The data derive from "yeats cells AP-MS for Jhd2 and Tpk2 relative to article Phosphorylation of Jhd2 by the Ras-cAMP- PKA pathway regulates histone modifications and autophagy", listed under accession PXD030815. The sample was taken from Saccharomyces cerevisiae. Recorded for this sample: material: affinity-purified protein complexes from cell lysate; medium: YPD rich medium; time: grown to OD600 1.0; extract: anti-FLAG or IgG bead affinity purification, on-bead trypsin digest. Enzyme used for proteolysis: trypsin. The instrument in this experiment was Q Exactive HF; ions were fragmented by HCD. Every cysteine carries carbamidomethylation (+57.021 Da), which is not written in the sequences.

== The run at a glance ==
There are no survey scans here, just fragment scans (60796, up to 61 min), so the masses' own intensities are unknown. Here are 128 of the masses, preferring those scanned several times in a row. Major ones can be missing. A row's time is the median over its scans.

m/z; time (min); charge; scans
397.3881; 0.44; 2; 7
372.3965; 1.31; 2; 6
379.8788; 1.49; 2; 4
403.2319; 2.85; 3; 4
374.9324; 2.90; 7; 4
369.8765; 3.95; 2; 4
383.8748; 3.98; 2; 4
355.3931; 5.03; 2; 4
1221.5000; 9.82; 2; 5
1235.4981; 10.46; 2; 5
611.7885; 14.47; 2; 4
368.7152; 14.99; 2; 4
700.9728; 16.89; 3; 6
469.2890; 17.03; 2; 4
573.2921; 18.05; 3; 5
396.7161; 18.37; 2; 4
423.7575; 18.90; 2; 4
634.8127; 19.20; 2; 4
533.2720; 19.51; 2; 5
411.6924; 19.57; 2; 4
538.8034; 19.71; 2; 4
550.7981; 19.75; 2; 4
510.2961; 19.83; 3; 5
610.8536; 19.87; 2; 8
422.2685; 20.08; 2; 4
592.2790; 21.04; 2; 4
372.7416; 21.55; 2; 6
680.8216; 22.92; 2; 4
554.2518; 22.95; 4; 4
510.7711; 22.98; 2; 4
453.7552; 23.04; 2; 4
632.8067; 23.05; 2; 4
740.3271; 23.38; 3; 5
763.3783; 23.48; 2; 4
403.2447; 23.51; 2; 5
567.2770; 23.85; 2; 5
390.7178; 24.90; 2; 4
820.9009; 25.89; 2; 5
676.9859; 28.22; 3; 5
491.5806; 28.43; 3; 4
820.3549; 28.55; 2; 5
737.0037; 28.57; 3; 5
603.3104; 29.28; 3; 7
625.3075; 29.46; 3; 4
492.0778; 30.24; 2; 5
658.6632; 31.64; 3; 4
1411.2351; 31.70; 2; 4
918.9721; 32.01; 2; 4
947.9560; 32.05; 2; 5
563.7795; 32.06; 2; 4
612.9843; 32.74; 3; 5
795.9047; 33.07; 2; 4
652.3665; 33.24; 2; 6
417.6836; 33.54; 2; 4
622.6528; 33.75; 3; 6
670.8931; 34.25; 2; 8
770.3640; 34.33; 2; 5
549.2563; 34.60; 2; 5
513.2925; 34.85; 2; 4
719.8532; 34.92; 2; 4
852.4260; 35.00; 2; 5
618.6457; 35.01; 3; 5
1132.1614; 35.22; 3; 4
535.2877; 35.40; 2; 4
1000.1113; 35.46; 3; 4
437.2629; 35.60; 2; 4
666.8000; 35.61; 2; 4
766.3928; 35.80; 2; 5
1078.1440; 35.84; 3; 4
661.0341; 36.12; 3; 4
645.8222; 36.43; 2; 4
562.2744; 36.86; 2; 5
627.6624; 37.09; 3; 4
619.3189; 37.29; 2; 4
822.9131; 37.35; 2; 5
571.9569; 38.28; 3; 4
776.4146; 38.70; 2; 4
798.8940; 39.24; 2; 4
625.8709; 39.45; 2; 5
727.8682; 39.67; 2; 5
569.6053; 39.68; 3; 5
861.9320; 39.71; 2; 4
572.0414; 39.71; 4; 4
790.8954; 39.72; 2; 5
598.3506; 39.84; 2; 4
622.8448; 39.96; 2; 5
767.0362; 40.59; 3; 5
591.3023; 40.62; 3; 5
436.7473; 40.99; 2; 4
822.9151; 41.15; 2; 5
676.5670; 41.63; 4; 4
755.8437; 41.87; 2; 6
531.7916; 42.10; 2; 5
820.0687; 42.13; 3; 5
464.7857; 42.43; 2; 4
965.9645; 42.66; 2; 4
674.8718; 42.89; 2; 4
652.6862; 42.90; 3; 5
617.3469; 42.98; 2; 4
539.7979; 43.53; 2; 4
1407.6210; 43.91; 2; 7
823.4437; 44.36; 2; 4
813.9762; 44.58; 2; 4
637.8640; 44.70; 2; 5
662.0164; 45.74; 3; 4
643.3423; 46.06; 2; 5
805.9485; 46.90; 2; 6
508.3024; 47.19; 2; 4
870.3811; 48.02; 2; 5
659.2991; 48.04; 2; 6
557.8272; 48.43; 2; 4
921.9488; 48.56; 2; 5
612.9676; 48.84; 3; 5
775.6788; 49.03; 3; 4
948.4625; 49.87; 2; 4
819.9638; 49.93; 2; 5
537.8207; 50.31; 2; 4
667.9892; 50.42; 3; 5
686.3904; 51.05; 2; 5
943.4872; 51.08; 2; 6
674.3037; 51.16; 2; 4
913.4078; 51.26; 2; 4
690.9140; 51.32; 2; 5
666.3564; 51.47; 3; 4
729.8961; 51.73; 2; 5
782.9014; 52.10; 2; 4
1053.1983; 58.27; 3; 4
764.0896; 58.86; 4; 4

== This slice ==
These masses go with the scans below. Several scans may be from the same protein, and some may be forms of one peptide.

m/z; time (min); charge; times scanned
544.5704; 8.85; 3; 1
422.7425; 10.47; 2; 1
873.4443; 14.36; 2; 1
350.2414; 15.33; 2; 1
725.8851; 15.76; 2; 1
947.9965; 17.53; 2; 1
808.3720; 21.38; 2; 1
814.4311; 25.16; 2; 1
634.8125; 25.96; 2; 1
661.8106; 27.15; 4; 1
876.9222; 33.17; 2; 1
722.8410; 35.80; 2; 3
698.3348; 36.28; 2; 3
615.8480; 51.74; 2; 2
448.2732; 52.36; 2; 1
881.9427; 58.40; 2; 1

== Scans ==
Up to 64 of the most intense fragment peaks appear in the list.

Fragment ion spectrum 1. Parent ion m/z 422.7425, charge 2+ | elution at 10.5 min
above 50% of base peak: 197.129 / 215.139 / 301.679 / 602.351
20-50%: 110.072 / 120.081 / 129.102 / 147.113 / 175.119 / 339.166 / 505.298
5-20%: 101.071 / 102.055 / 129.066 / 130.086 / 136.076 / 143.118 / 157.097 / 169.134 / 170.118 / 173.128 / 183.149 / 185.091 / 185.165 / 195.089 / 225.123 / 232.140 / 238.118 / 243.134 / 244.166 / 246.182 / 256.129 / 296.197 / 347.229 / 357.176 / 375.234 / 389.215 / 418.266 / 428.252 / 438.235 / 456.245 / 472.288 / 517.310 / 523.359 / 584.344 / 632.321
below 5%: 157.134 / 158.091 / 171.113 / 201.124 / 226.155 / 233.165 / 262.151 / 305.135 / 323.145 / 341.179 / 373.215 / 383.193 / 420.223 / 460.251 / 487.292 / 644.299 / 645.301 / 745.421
First choice: EIPSATVK
Probability: 99%
From: EH domain-containing and endocytosis protein 1 (EDE1, P34216)
Explained peaks: 147.113: y_1, 246.182: y_2, 347.229: y_3, 418.266: y_4, 505.298: y_5, 602.351: y_6, 301.679: y_6^2, 243.134: b_2, 129.102: y_1-H2O, 130.086: y_1-NH3, 201.124: y_4-NH3^2, 487.292: y_5-H2O, 584.344: y_6-H2O, 225.123: b_2-H2O, 102.055: a_1, 215.139: a_2, 157.097: int PS-CO, 185.091: int PS, 238.118: int PSA-H2O, 256.129: int PSA, 357.176: int PSAT, 456.245: int PSATV

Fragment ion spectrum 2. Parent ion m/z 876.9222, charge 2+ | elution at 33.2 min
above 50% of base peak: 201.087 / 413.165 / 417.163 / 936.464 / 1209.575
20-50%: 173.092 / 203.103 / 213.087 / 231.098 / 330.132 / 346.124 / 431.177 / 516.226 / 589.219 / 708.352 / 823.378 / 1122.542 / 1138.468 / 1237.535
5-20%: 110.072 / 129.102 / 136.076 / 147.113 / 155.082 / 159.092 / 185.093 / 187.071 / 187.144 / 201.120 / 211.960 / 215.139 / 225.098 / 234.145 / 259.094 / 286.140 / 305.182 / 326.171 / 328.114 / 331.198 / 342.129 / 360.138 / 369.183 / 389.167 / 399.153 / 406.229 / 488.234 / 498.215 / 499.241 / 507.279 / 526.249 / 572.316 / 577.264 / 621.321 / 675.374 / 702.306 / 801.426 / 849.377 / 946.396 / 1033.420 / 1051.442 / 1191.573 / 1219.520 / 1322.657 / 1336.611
First choice: AEETISWLDSNTTASK
Probability: 99%
From: Heat shock protein SSA1 (SSA1, P10591)
Explained peaks: 147.113: y_1, 234.145: y_2, 305.182: y_3, 406.229: y_4, 507.279: y_5, 621.321: y_6, 708.352: y_7, 823.378: y_8, 936.464: y_9, 1122.542: y_10, 1209.575: y_11, 1322.657: y_12, 201.087: b_2, 330.132: b_3, 431.177: b_4, 129.102: y_1-H2O, 1191.573: y_11-H2O, 413.165: b_4-H2O, 526.249: b_5-H2O, 173.092: a_2, 185.093: int TT-H2O, 187.144: int TI-CO, 203.103: int TT, 213.087: int ET-H2O, 215.139: int TI, 231.098: int ET, 259.094: int EE, 342.129: int EET-H2O, 360.138: int EET, 159.092: imm W

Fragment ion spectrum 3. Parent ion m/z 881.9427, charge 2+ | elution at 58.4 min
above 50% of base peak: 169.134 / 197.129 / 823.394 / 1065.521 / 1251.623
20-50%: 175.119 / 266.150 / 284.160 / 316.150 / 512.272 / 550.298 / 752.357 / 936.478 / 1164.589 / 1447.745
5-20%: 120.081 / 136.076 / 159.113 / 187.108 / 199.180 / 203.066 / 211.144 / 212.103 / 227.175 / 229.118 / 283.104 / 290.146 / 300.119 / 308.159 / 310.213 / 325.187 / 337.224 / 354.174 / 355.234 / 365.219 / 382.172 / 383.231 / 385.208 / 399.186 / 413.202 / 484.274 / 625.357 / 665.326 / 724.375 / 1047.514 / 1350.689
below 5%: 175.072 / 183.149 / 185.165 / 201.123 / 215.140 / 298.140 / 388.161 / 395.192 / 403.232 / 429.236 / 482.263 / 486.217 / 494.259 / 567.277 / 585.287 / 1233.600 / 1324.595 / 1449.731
First choice: SDIPVSVELASDFLDR
Probability: 99%
From: Glutamine--fructose-6-phosphate aminotransferase [isomerizing] (GFA1, P14742)
Explained peaks: 175.119: y_1, 290.146: y_2, 403.232: y_3, 550.298: y_4, 665.326: y_5, 752.357: y_6, 823.394: y_7, 936.478: y_8, 1065.521: y_9, 1164.589: y_10, 1251.623: y_11, 1350.689: y_12, 1447.745: y_13, 724.375: y_13^2, 203.066: b_2, 316.150: b_3, 413.202: b_4, 512.272: b_5, 1047.514: y_9-H2O, 298.140: b_3-H2O, 395.192: b_4-H2O, 494.259: b_5-H2O, 175.072: a_2, 385.208: a_4, 484.274: a_5, 159.113: int VS-CO, 169.134: int PV-CO, 183.149: int IP-CO, 187.108: int VS, 197.129: int PV, 201.123: int DI-CO, 211.144: int IP, 229.118: int DI, 266.150: int PVS-H2O, 284.160: int PVS, 310.213: int IPV, 383.231: int PVSV, 429.236: int SVEL, 625.357: int PVSVEL, 120.081: imm F

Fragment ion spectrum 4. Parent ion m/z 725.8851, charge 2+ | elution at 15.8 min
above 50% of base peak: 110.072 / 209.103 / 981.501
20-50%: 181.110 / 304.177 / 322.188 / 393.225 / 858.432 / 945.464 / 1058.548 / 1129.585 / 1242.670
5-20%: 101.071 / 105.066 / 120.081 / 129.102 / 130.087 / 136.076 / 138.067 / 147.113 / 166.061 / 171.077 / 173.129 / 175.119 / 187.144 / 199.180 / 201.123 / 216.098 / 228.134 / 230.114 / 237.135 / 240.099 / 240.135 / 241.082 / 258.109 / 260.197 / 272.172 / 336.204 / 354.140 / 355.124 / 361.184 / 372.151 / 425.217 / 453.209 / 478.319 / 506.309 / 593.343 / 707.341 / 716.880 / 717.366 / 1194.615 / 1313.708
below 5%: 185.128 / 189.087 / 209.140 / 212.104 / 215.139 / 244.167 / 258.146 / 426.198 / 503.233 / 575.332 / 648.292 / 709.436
First choice: HALALSPIGTEGER
Probability: 99%
From: Putative glucokinase-2 (EMI2, Q04409)
Explained peaks: 175.119: y_1, 361.184: y_3, 648.292: y_6, 858.432: y_8, 945.464: y_9, 1058.548: y_10, 1129.585: y_11, 1242.670: y_12, 1313.708: y_13, 209.103: b_2, 322.188: b_3, 393.225: b_4, 506.309: b_5, 593.343: b_6, 304.177: b_3-H2O, 575.332: b_6-H2O, 181.110: a_2, 716.880: prec-H2O^2, 173.129: int LS-CO, 185.128: int AL, 201.123: int LS, 110.072: imm H

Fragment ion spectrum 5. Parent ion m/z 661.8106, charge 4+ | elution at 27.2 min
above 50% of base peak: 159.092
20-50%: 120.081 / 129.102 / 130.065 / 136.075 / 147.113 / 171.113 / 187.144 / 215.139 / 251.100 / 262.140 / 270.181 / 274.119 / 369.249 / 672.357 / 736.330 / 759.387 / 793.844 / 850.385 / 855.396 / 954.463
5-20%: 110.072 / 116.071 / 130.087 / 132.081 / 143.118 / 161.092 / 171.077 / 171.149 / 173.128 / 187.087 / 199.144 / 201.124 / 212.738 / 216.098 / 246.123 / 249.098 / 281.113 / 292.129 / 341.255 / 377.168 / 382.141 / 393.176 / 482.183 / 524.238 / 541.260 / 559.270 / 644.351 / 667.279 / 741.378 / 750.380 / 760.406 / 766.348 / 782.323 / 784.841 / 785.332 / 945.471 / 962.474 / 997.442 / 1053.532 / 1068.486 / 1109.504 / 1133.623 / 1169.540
First choice: KAEETISWLDSNTTASKEEFDDK
Probability: 99%
From: Heat shock protein SSA1 (SSA1, P10591)
Explained peaks: 147.113: y_1, 262.140: y_2, 377.168: y_3, 524.238: y_4, 782.323: y_6, 997.442: y_8, 1068.486: y_9, 1169.540: y_10, 736.330: y_13^2, 793.844: y_14^2, 850.385: y_15^2, 559.270: b_5, 672.357: b_6, 759.387: b_7, 945.471: b_8, 129.102: y_1-H2O, 130.087: y_1-NH3, 784.841: y_14-H2O^2, 785.332: y_14-NH3^2, 541.260: b_5-H2O, 741.378: b_7-H2O, 173.128: int IS-CO, 187.144: int TI-CO, 201.124: int IS, 215.139: int TI, 216.098: int NT, 246.123: int SW-CO, 274.119: int SW, 120.081: imm F, 159.092: imm W

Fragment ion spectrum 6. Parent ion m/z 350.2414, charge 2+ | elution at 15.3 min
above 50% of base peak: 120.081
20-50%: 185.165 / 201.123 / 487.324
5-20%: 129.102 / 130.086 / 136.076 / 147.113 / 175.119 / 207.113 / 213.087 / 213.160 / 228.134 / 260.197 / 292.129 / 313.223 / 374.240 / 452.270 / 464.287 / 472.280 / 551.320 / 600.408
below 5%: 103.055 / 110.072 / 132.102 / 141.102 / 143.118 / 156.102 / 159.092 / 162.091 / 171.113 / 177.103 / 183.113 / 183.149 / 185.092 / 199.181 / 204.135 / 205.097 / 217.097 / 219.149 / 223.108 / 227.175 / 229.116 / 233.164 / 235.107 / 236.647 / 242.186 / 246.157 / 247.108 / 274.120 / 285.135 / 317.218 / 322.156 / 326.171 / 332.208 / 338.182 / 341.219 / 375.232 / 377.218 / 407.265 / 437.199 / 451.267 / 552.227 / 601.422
First choice: VILGGLK
Probability: 99%
From: Glutamine--fructose-6-phosphate aminotransferase [isomerizing] (GFA1, P14742)
Explained peaks: 147.113: y_1, 260.197: y_2, 317.218: y_3, 374.240: y_4, 487.324: y_5, 600.408: y_6, 213.160: b_2, 129.102: y_1-H2O, 130.086: y_1-NH3, 242.186: y_2-H2O, 185.165: a_2, 228.134: int LGG, 341.219: int ILGG

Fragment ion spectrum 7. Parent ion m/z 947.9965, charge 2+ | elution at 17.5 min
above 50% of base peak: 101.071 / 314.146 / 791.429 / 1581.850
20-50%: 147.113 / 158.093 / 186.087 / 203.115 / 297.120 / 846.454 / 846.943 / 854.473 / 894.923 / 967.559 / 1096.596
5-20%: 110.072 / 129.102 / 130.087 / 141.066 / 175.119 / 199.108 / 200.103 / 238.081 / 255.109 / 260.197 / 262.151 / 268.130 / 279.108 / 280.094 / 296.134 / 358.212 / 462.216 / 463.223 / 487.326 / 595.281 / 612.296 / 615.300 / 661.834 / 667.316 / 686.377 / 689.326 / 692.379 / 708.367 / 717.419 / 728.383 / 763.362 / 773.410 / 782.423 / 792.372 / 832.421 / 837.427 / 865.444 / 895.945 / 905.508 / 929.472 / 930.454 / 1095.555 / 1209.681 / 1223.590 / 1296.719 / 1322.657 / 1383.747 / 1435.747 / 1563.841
First choice: NAQPTSSLEIHTEQVIK
Probability: 99%
From: EH domain-containing and endocytosis protein 1 (EDE1, P34216)
Explained peaks: 147.113: y_1, 260.197: y_2, 487.326: y_4, 717.419: y_6, 854.473: y_7, 967.559: y_8, 1096.596: y_9, 1209.681: y_10, 1296.719: y_11, 1383.747: y_12, 692.379: y_12^2, 1581.850: y_14, 791.429: y_14^2, 186.087: b_2, 314.146: b_3, 129.102: y_1-H2O, 130.087: y_1-NH3, 1563.841: y_14-H2O, 782.423: y_14-H2O^2, 846.454: y_15-H2O^2, 846.943: y_15-NH3^2, 296.134: b_3-H2O, 297.120: b_3-NH3, 158.093: a_2, 199.108: int PT, 200.103: int AQ, 615.300: int PTSSLE, 101.071: imm Q, 110.072: imm H

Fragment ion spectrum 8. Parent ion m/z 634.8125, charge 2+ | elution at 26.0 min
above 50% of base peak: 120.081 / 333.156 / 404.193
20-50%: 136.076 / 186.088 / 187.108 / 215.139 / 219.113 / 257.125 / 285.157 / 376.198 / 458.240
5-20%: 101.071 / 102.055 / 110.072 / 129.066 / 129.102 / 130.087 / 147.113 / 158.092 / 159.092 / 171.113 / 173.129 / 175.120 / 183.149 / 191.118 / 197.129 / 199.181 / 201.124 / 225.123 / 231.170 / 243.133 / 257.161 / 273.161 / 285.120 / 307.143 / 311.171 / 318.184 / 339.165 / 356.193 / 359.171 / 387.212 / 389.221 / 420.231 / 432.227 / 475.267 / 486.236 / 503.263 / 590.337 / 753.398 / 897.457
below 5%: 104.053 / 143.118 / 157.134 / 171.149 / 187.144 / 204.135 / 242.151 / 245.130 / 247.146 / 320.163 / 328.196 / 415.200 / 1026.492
First choice: ELEGSYGLLCK
Probability: 95%
From: Glutamine--fructose-6-phosphate aminotransferase [isomerizing] (GFA1, P14742)
Explained peaks: 147.113: y_1, 307.143: y_2, 420.231: y_3, 590.337: y_5, 753.398: y_6, 897.457: y_8, 1026.492: y_9, 243.133: b_2, 129.102: y_1-H2O, 130.087: y_1-NH3, 225.123: b_2-H2O, 102.055: a_1, 215.139: a_2, 136.076: imm Y

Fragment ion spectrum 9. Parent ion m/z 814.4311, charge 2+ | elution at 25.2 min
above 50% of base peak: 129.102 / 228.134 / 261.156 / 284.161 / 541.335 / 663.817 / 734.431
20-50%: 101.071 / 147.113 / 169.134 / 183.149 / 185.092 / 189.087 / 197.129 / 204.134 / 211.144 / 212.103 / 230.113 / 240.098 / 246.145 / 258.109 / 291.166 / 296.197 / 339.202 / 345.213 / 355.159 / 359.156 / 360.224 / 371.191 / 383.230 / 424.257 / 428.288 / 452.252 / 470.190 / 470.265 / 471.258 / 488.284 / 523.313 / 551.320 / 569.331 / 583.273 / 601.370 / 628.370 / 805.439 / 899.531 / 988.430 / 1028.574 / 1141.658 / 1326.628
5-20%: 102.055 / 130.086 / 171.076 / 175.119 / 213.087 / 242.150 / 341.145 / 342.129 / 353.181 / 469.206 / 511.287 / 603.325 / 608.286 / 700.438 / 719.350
First choice: QTEQLEAQVLQVNK
Probability: 90%
From: EH domain-containing and endocytosis protein 1 (EDE1, P34216)
Explained peaks: 147.113: y_1, 261.156: y_2, 360.224: y_3, 488.284: y_4, 601.370: y_5, 700.438: y_6, 899.531: y_8, 1028.574: y_9, 1141.658: y_10, 230.113: b_2, 359.156: b_3, 129.102: y_1-H2O, 130.086: y_1-NH3, 471.258: y_4-NH3, 212.103: b_2-H2O, 213.087: b_2-NH3, 341.145: b_3-H2O, 342.129: b_3-NH3, 469.206: b_4-H2O, 470.190: b_4-NH3, 583.273: b_5-NH3, 101.071: a_1, 805.439: prec-H2O^2, 353.181: int EQL-H2O, 371.191: int EQL, 102.055: imm E

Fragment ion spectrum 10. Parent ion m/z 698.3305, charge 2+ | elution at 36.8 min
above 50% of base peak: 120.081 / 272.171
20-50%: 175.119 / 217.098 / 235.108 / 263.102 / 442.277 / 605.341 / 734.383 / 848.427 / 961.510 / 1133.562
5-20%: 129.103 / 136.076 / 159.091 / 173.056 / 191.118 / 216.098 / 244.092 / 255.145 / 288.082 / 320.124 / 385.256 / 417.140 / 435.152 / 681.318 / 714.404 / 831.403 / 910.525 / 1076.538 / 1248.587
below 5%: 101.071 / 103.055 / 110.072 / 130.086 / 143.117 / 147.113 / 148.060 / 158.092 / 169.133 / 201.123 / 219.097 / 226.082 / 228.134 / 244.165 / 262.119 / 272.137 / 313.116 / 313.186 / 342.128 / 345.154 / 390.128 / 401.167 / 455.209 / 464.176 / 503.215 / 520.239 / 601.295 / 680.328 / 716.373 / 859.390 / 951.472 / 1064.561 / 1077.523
First choice: FDGDLNEYGIPR
Probability: 99%
From: EH domain-containing and endocytosis protein 1 (EDE1, P34216)
Explained peaks: 175.119: y_1, 272.171: y_2, 385.256: y_3, 442.277: y_4, 605.341: y_5, 734.383: y_6, 848.427: y_7, 961.510: y_8, 1076.538: y_9, 1133.562: y_10, 1248.587: y_11, 263.102: b_2, 320.124: b_3, 435.152: b_4, 158.092: y_1-NH3, 255.145: y_2-NH3, 716.373: y_6-H2O, 831.403: y_7-NH3, 417.140: b_4-H2O, 235.108: a_2, 173.056: int DG, 216.098: int NE-CO, 226.082: int NE-H2O, 228.134: int LN, 244.092: int NE, 288.082: int DGD, 401.167: int DGDL, 464.176: int NEYG, 520.239: int LNEY, 120.081: imm F, 136.076: imm Y

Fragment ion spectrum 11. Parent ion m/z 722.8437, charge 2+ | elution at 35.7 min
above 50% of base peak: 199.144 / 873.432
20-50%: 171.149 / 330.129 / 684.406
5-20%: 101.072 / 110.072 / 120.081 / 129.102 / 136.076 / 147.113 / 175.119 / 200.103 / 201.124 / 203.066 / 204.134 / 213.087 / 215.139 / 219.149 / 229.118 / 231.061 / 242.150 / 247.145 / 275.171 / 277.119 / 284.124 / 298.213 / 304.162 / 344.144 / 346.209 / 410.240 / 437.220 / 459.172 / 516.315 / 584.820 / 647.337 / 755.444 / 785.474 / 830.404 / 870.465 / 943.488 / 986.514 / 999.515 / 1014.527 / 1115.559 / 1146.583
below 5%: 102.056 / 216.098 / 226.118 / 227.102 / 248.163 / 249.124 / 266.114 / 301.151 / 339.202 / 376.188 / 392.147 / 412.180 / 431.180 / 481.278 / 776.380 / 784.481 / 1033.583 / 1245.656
First choice: DDVELPETLEER
Probability: 99%
From: EH domain-containing and endocytosis protein 1 (EDE1, P34216)
Explained peaks: 175.119: y_1, 304.162: y_2, 647.337: y_5, 776.380: y_6, 873.432: y_7, 437.220: y_7^2, 986.514: y_8, 1115.559: y_9, 231.061: b_2, 330.129: b_3, 459.172: b_4, 203.066: a_2, 431.180: a_4, 344.144: int DVE, 102.056: imm E

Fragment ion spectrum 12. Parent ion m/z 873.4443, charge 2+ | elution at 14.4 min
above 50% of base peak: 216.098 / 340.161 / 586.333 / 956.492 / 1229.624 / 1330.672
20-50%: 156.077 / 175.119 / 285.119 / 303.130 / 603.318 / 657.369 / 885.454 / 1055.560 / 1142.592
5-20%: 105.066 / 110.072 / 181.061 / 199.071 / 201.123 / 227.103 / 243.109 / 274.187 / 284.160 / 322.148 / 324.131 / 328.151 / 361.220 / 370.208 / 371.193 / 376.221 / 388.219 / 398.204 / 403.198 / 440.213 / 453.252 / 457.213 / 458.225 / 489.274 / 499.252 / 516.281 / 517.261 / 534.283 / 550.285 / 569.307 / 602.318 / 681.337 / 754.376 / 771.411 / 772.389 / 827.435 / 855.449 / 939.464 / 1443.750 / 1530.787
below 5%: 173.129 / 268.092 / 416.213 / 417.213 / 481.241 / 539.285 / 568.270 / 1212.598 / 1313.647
First choice: SQSLTSSVANNAPQSVR
Probability: 99%
From: EH domain-containing and endocytosis protein 1 (EDE1, P34216)
Explained peaks: 175.119: y_1, 274.187: y_2, 361.220: y_3, 489.274: y_4, 586.333: y_5, 657.369: y_6, 771.411: y_7, 885.454: y_8, 956.492: y_9, 1055.560: y_10, 1142.592: y_11, 1229.624: y_12, 1330.672: y_13, 1443.750: y_14, 1530.787: y_15, 216.098: b_2, 303.130: b_3, 416.213: b_4, 517.261: b_5, 569.307: y_5-NH3, 939.464: y_9-NH3, 1212.598: y_12-NH3, 1313.647: y_13-NH3, 199.071: b_2-NH3, 285.119: b_3-H2O, 398.204: b_4-H2O, 499.252: b_5-H2O, 772.389: b_8-H2O, 388.219: a_4, 173.129: int SL-CO, 201.123: int SL

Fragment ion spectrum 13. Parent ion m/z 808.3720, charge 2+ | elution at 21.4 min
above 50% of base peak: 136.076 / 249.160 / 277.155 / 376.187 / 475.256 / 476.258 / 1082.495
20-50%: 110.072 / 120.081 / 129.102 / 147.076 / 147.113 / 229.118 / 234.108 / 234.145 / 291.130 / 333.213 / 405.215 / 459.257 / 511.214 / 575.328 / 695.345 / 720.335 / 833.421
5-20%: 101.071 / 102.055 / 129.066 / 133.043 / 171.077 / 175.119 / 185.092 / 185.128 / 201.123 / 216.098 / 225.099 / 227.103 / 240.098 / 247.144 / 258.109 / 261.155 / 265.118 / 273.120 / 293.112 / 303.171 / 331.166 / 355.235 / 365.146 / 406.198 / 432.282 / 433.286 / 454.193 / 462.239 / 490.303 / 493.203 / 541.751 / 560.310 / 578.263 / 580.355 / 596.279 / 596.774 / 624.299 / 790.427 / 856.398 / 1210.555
First choice: IYEQPESTFNTMR
Probability: 65%
From: Glutamine--fructose-6-phosphate aminotransferase [isomerizing] (GFA1, P14742), if the peptide is right
Explained peaks: 175.119: y_1, 856.398: y_7, 1082.495: y_9, 541.751: y_9^2, 1210.555: y_10, 277.155: b_2, 406.198: b_3, 596.774: y_10-H2O^2, 249.160: a_2, 101.071: imm Q, 102.055: imm E, 120.081: imm F, 136.076: imm Y

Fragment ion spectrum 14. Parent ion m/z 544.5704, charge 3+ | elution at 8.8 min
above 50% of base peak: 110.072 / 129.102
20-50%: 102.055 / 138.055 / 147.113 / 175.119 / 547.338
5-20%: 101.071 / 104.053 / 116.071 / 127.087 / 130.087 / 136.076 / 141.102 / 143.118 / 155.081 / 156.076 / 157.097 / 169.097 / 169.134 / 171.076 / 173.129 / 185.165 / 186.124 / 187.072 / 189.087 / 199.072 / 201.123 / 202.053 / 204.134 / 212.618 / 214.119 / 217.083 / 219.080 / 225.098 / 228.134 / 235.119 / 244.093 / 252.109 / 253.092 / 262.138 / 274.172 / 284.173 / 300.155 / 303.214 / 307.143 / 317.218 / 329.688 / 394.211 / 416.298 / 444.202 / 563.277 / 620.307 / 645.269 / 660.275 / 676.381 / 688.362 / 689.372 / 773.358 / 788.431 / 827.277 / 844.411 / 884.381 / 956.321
First choice: SEDHENDEEMIKR
Probability: 99%
From: Intermembrane lipid transfer protein VPS13 (VPS13, Q07878)
Explained peaks: 175.119: y_1, 303.214: y_2, 416.298: y_3, 547.338: y_4, 274.172: y_4^2, 676.381: y_5, 217.083: b_2, 827.277: b_7, 956.321: b_8, 329.688: y_5-H2O^2, 394.211: y_6-H2O^2, 199.072: b_2-H2O, 189.087: a_2, 102.055: imm E, 104.053: imm M, 110.072: imm H

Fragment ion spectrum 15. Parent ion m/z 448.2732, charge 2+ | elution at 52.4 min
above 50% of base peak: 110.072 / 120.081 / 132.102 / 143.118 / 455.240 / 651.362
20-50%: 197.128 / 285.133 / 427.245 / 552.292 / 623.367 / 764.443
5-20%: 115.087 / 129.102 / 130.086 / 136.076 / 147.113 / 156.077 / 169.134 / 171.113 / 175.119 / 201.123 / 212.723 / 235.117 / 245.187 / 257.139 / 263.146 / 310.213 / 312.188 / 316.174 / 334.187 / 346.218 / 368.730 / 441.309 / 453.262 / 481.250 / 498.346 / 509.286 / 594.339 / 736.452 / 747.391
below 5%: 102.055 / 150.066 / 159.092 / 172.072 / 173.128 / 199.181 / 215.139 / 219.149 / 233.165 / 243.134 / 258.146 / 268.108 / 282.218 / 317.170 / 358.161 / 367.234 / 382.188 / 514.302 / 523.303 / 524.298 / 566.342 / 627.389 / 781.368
First choice: GLFHPVIL
Probability: 95%
From: tRNA (guanosine(18)-2'-O)-methyltransferase (TRM3, Q07527)
Explained peaks: 132.102: y_1, 245.187: y_2, 441.309: y_4, 171.113: b_2, 455.240: b_4, 552.292: b_5, 651.362: b_6, 764.443: b_7, 143.118: a_2, 427.245: a_4, 524.298: a_5, 623.367: a_6, 736.452: a_7, 169.134: int PV-CO, 197.128: int PV, 235.117: int HP, 257.139: int FH-CO, 285.133: int FH, 310.213: int PVI, 334.187: int HPV, 382.188: int FHP, 110.072: imm H, 120.081: imm F

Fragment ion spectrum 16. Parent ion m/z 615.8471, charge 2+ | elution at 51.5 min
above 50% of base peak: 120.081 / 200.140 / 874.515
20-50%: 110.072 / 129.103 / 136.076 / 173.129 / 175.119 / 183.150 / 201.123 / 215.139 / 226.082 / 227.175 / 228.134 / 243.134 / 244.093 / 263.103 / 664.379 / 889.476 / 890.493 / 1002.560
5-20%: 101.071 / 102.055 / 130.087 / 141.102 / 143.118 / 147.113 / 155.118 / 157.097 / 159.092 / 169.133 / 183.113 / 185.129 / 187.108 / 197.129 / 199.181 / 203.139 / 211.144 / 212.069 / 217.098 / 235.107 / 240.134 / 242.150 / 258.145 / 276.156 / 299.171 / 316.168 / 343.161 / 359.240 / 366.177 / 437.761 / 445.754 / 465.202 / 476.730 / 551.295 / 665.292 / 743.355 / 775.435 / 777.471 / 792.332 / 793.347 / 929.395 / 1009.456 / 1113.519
First choice: ENLPIIAFGTR
Probability: 99%
From: Glutamine--fructose-6-phosphate aminotransferase [isomerizing] (GFA1, P14742)
Explained peaks: 175.119: y_1, 551.295: y_5, 664.379: y_6, 874.515: y_8, 437.761: y_8^2, 244.093: b_2, 226.082: b_2-H2O, 102.055: a_1, 120.081: imm F

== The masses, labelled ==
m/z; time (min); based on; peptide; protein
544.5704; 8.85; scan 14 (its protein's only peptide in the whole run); SEDHENDEEMIKR; VPS13 (rests on one peptide)
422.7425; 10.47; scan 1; EIPSATVK; EDE1
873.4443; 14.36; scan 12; SQSLTSSVANNAPQSVR; EDE1
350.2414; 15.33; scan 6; VILGGLK; GFA1
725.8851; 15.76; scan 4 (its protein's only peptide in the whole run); HALALSPIGTEGER; EMI2 (rests on one peptide)
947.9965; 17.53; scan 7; NAQPTSSLEIHTEQVIK; EDE1
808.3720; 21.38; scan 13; IYEQPESTFNTMR (uncertain); GFA1, if the peptide is right
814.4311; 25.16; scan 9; QTEQLEAQVLQVNK; EDE1
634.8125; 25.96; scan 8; ELEGSYGLLCK; GFA1
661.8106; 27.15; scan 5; KAEETISWLDSNTTASKEEFDDK; SSA1
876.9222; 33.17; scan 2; AEETISWLDSNTTASK; SSA1
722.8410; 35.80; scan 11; DDVELPETLEER; EDE1
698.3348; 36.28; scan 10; FDGDLNEYGIPR; EDE1
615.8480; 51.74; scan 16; ENLPIIAFGTR; GFA1
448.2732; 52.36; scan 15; GLFHPVIL; TRM3
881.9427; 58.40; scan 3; SDIPVSVELASDFLDR; GFA1

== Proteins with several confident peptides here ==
- Scans 1, 7, 9, 10, 11 and 12: 6 peptides of EH domain-containing and endocytosis protein 1 (EDE1, P34216). These scans cover residues 661-674, 994-1034, 1142-1149 and 1156-1172 of its 1381 residues.
- Scans 2 and 5: 2 peptides of Heat shock protein SSA1 (SSA1, P10591). These scans cover residues 568-590 of its 642 residues.
- Scans 3, 6, 8 and 16: 4 peptides of Glutamine--fructose-6-phosphate aminotransferase [isomerizing] (GFA1, P14742). These scans cover residues 174-184, 382-388, 423-438 and 617-627 of its 717 residues. Scan 13 may belong here too.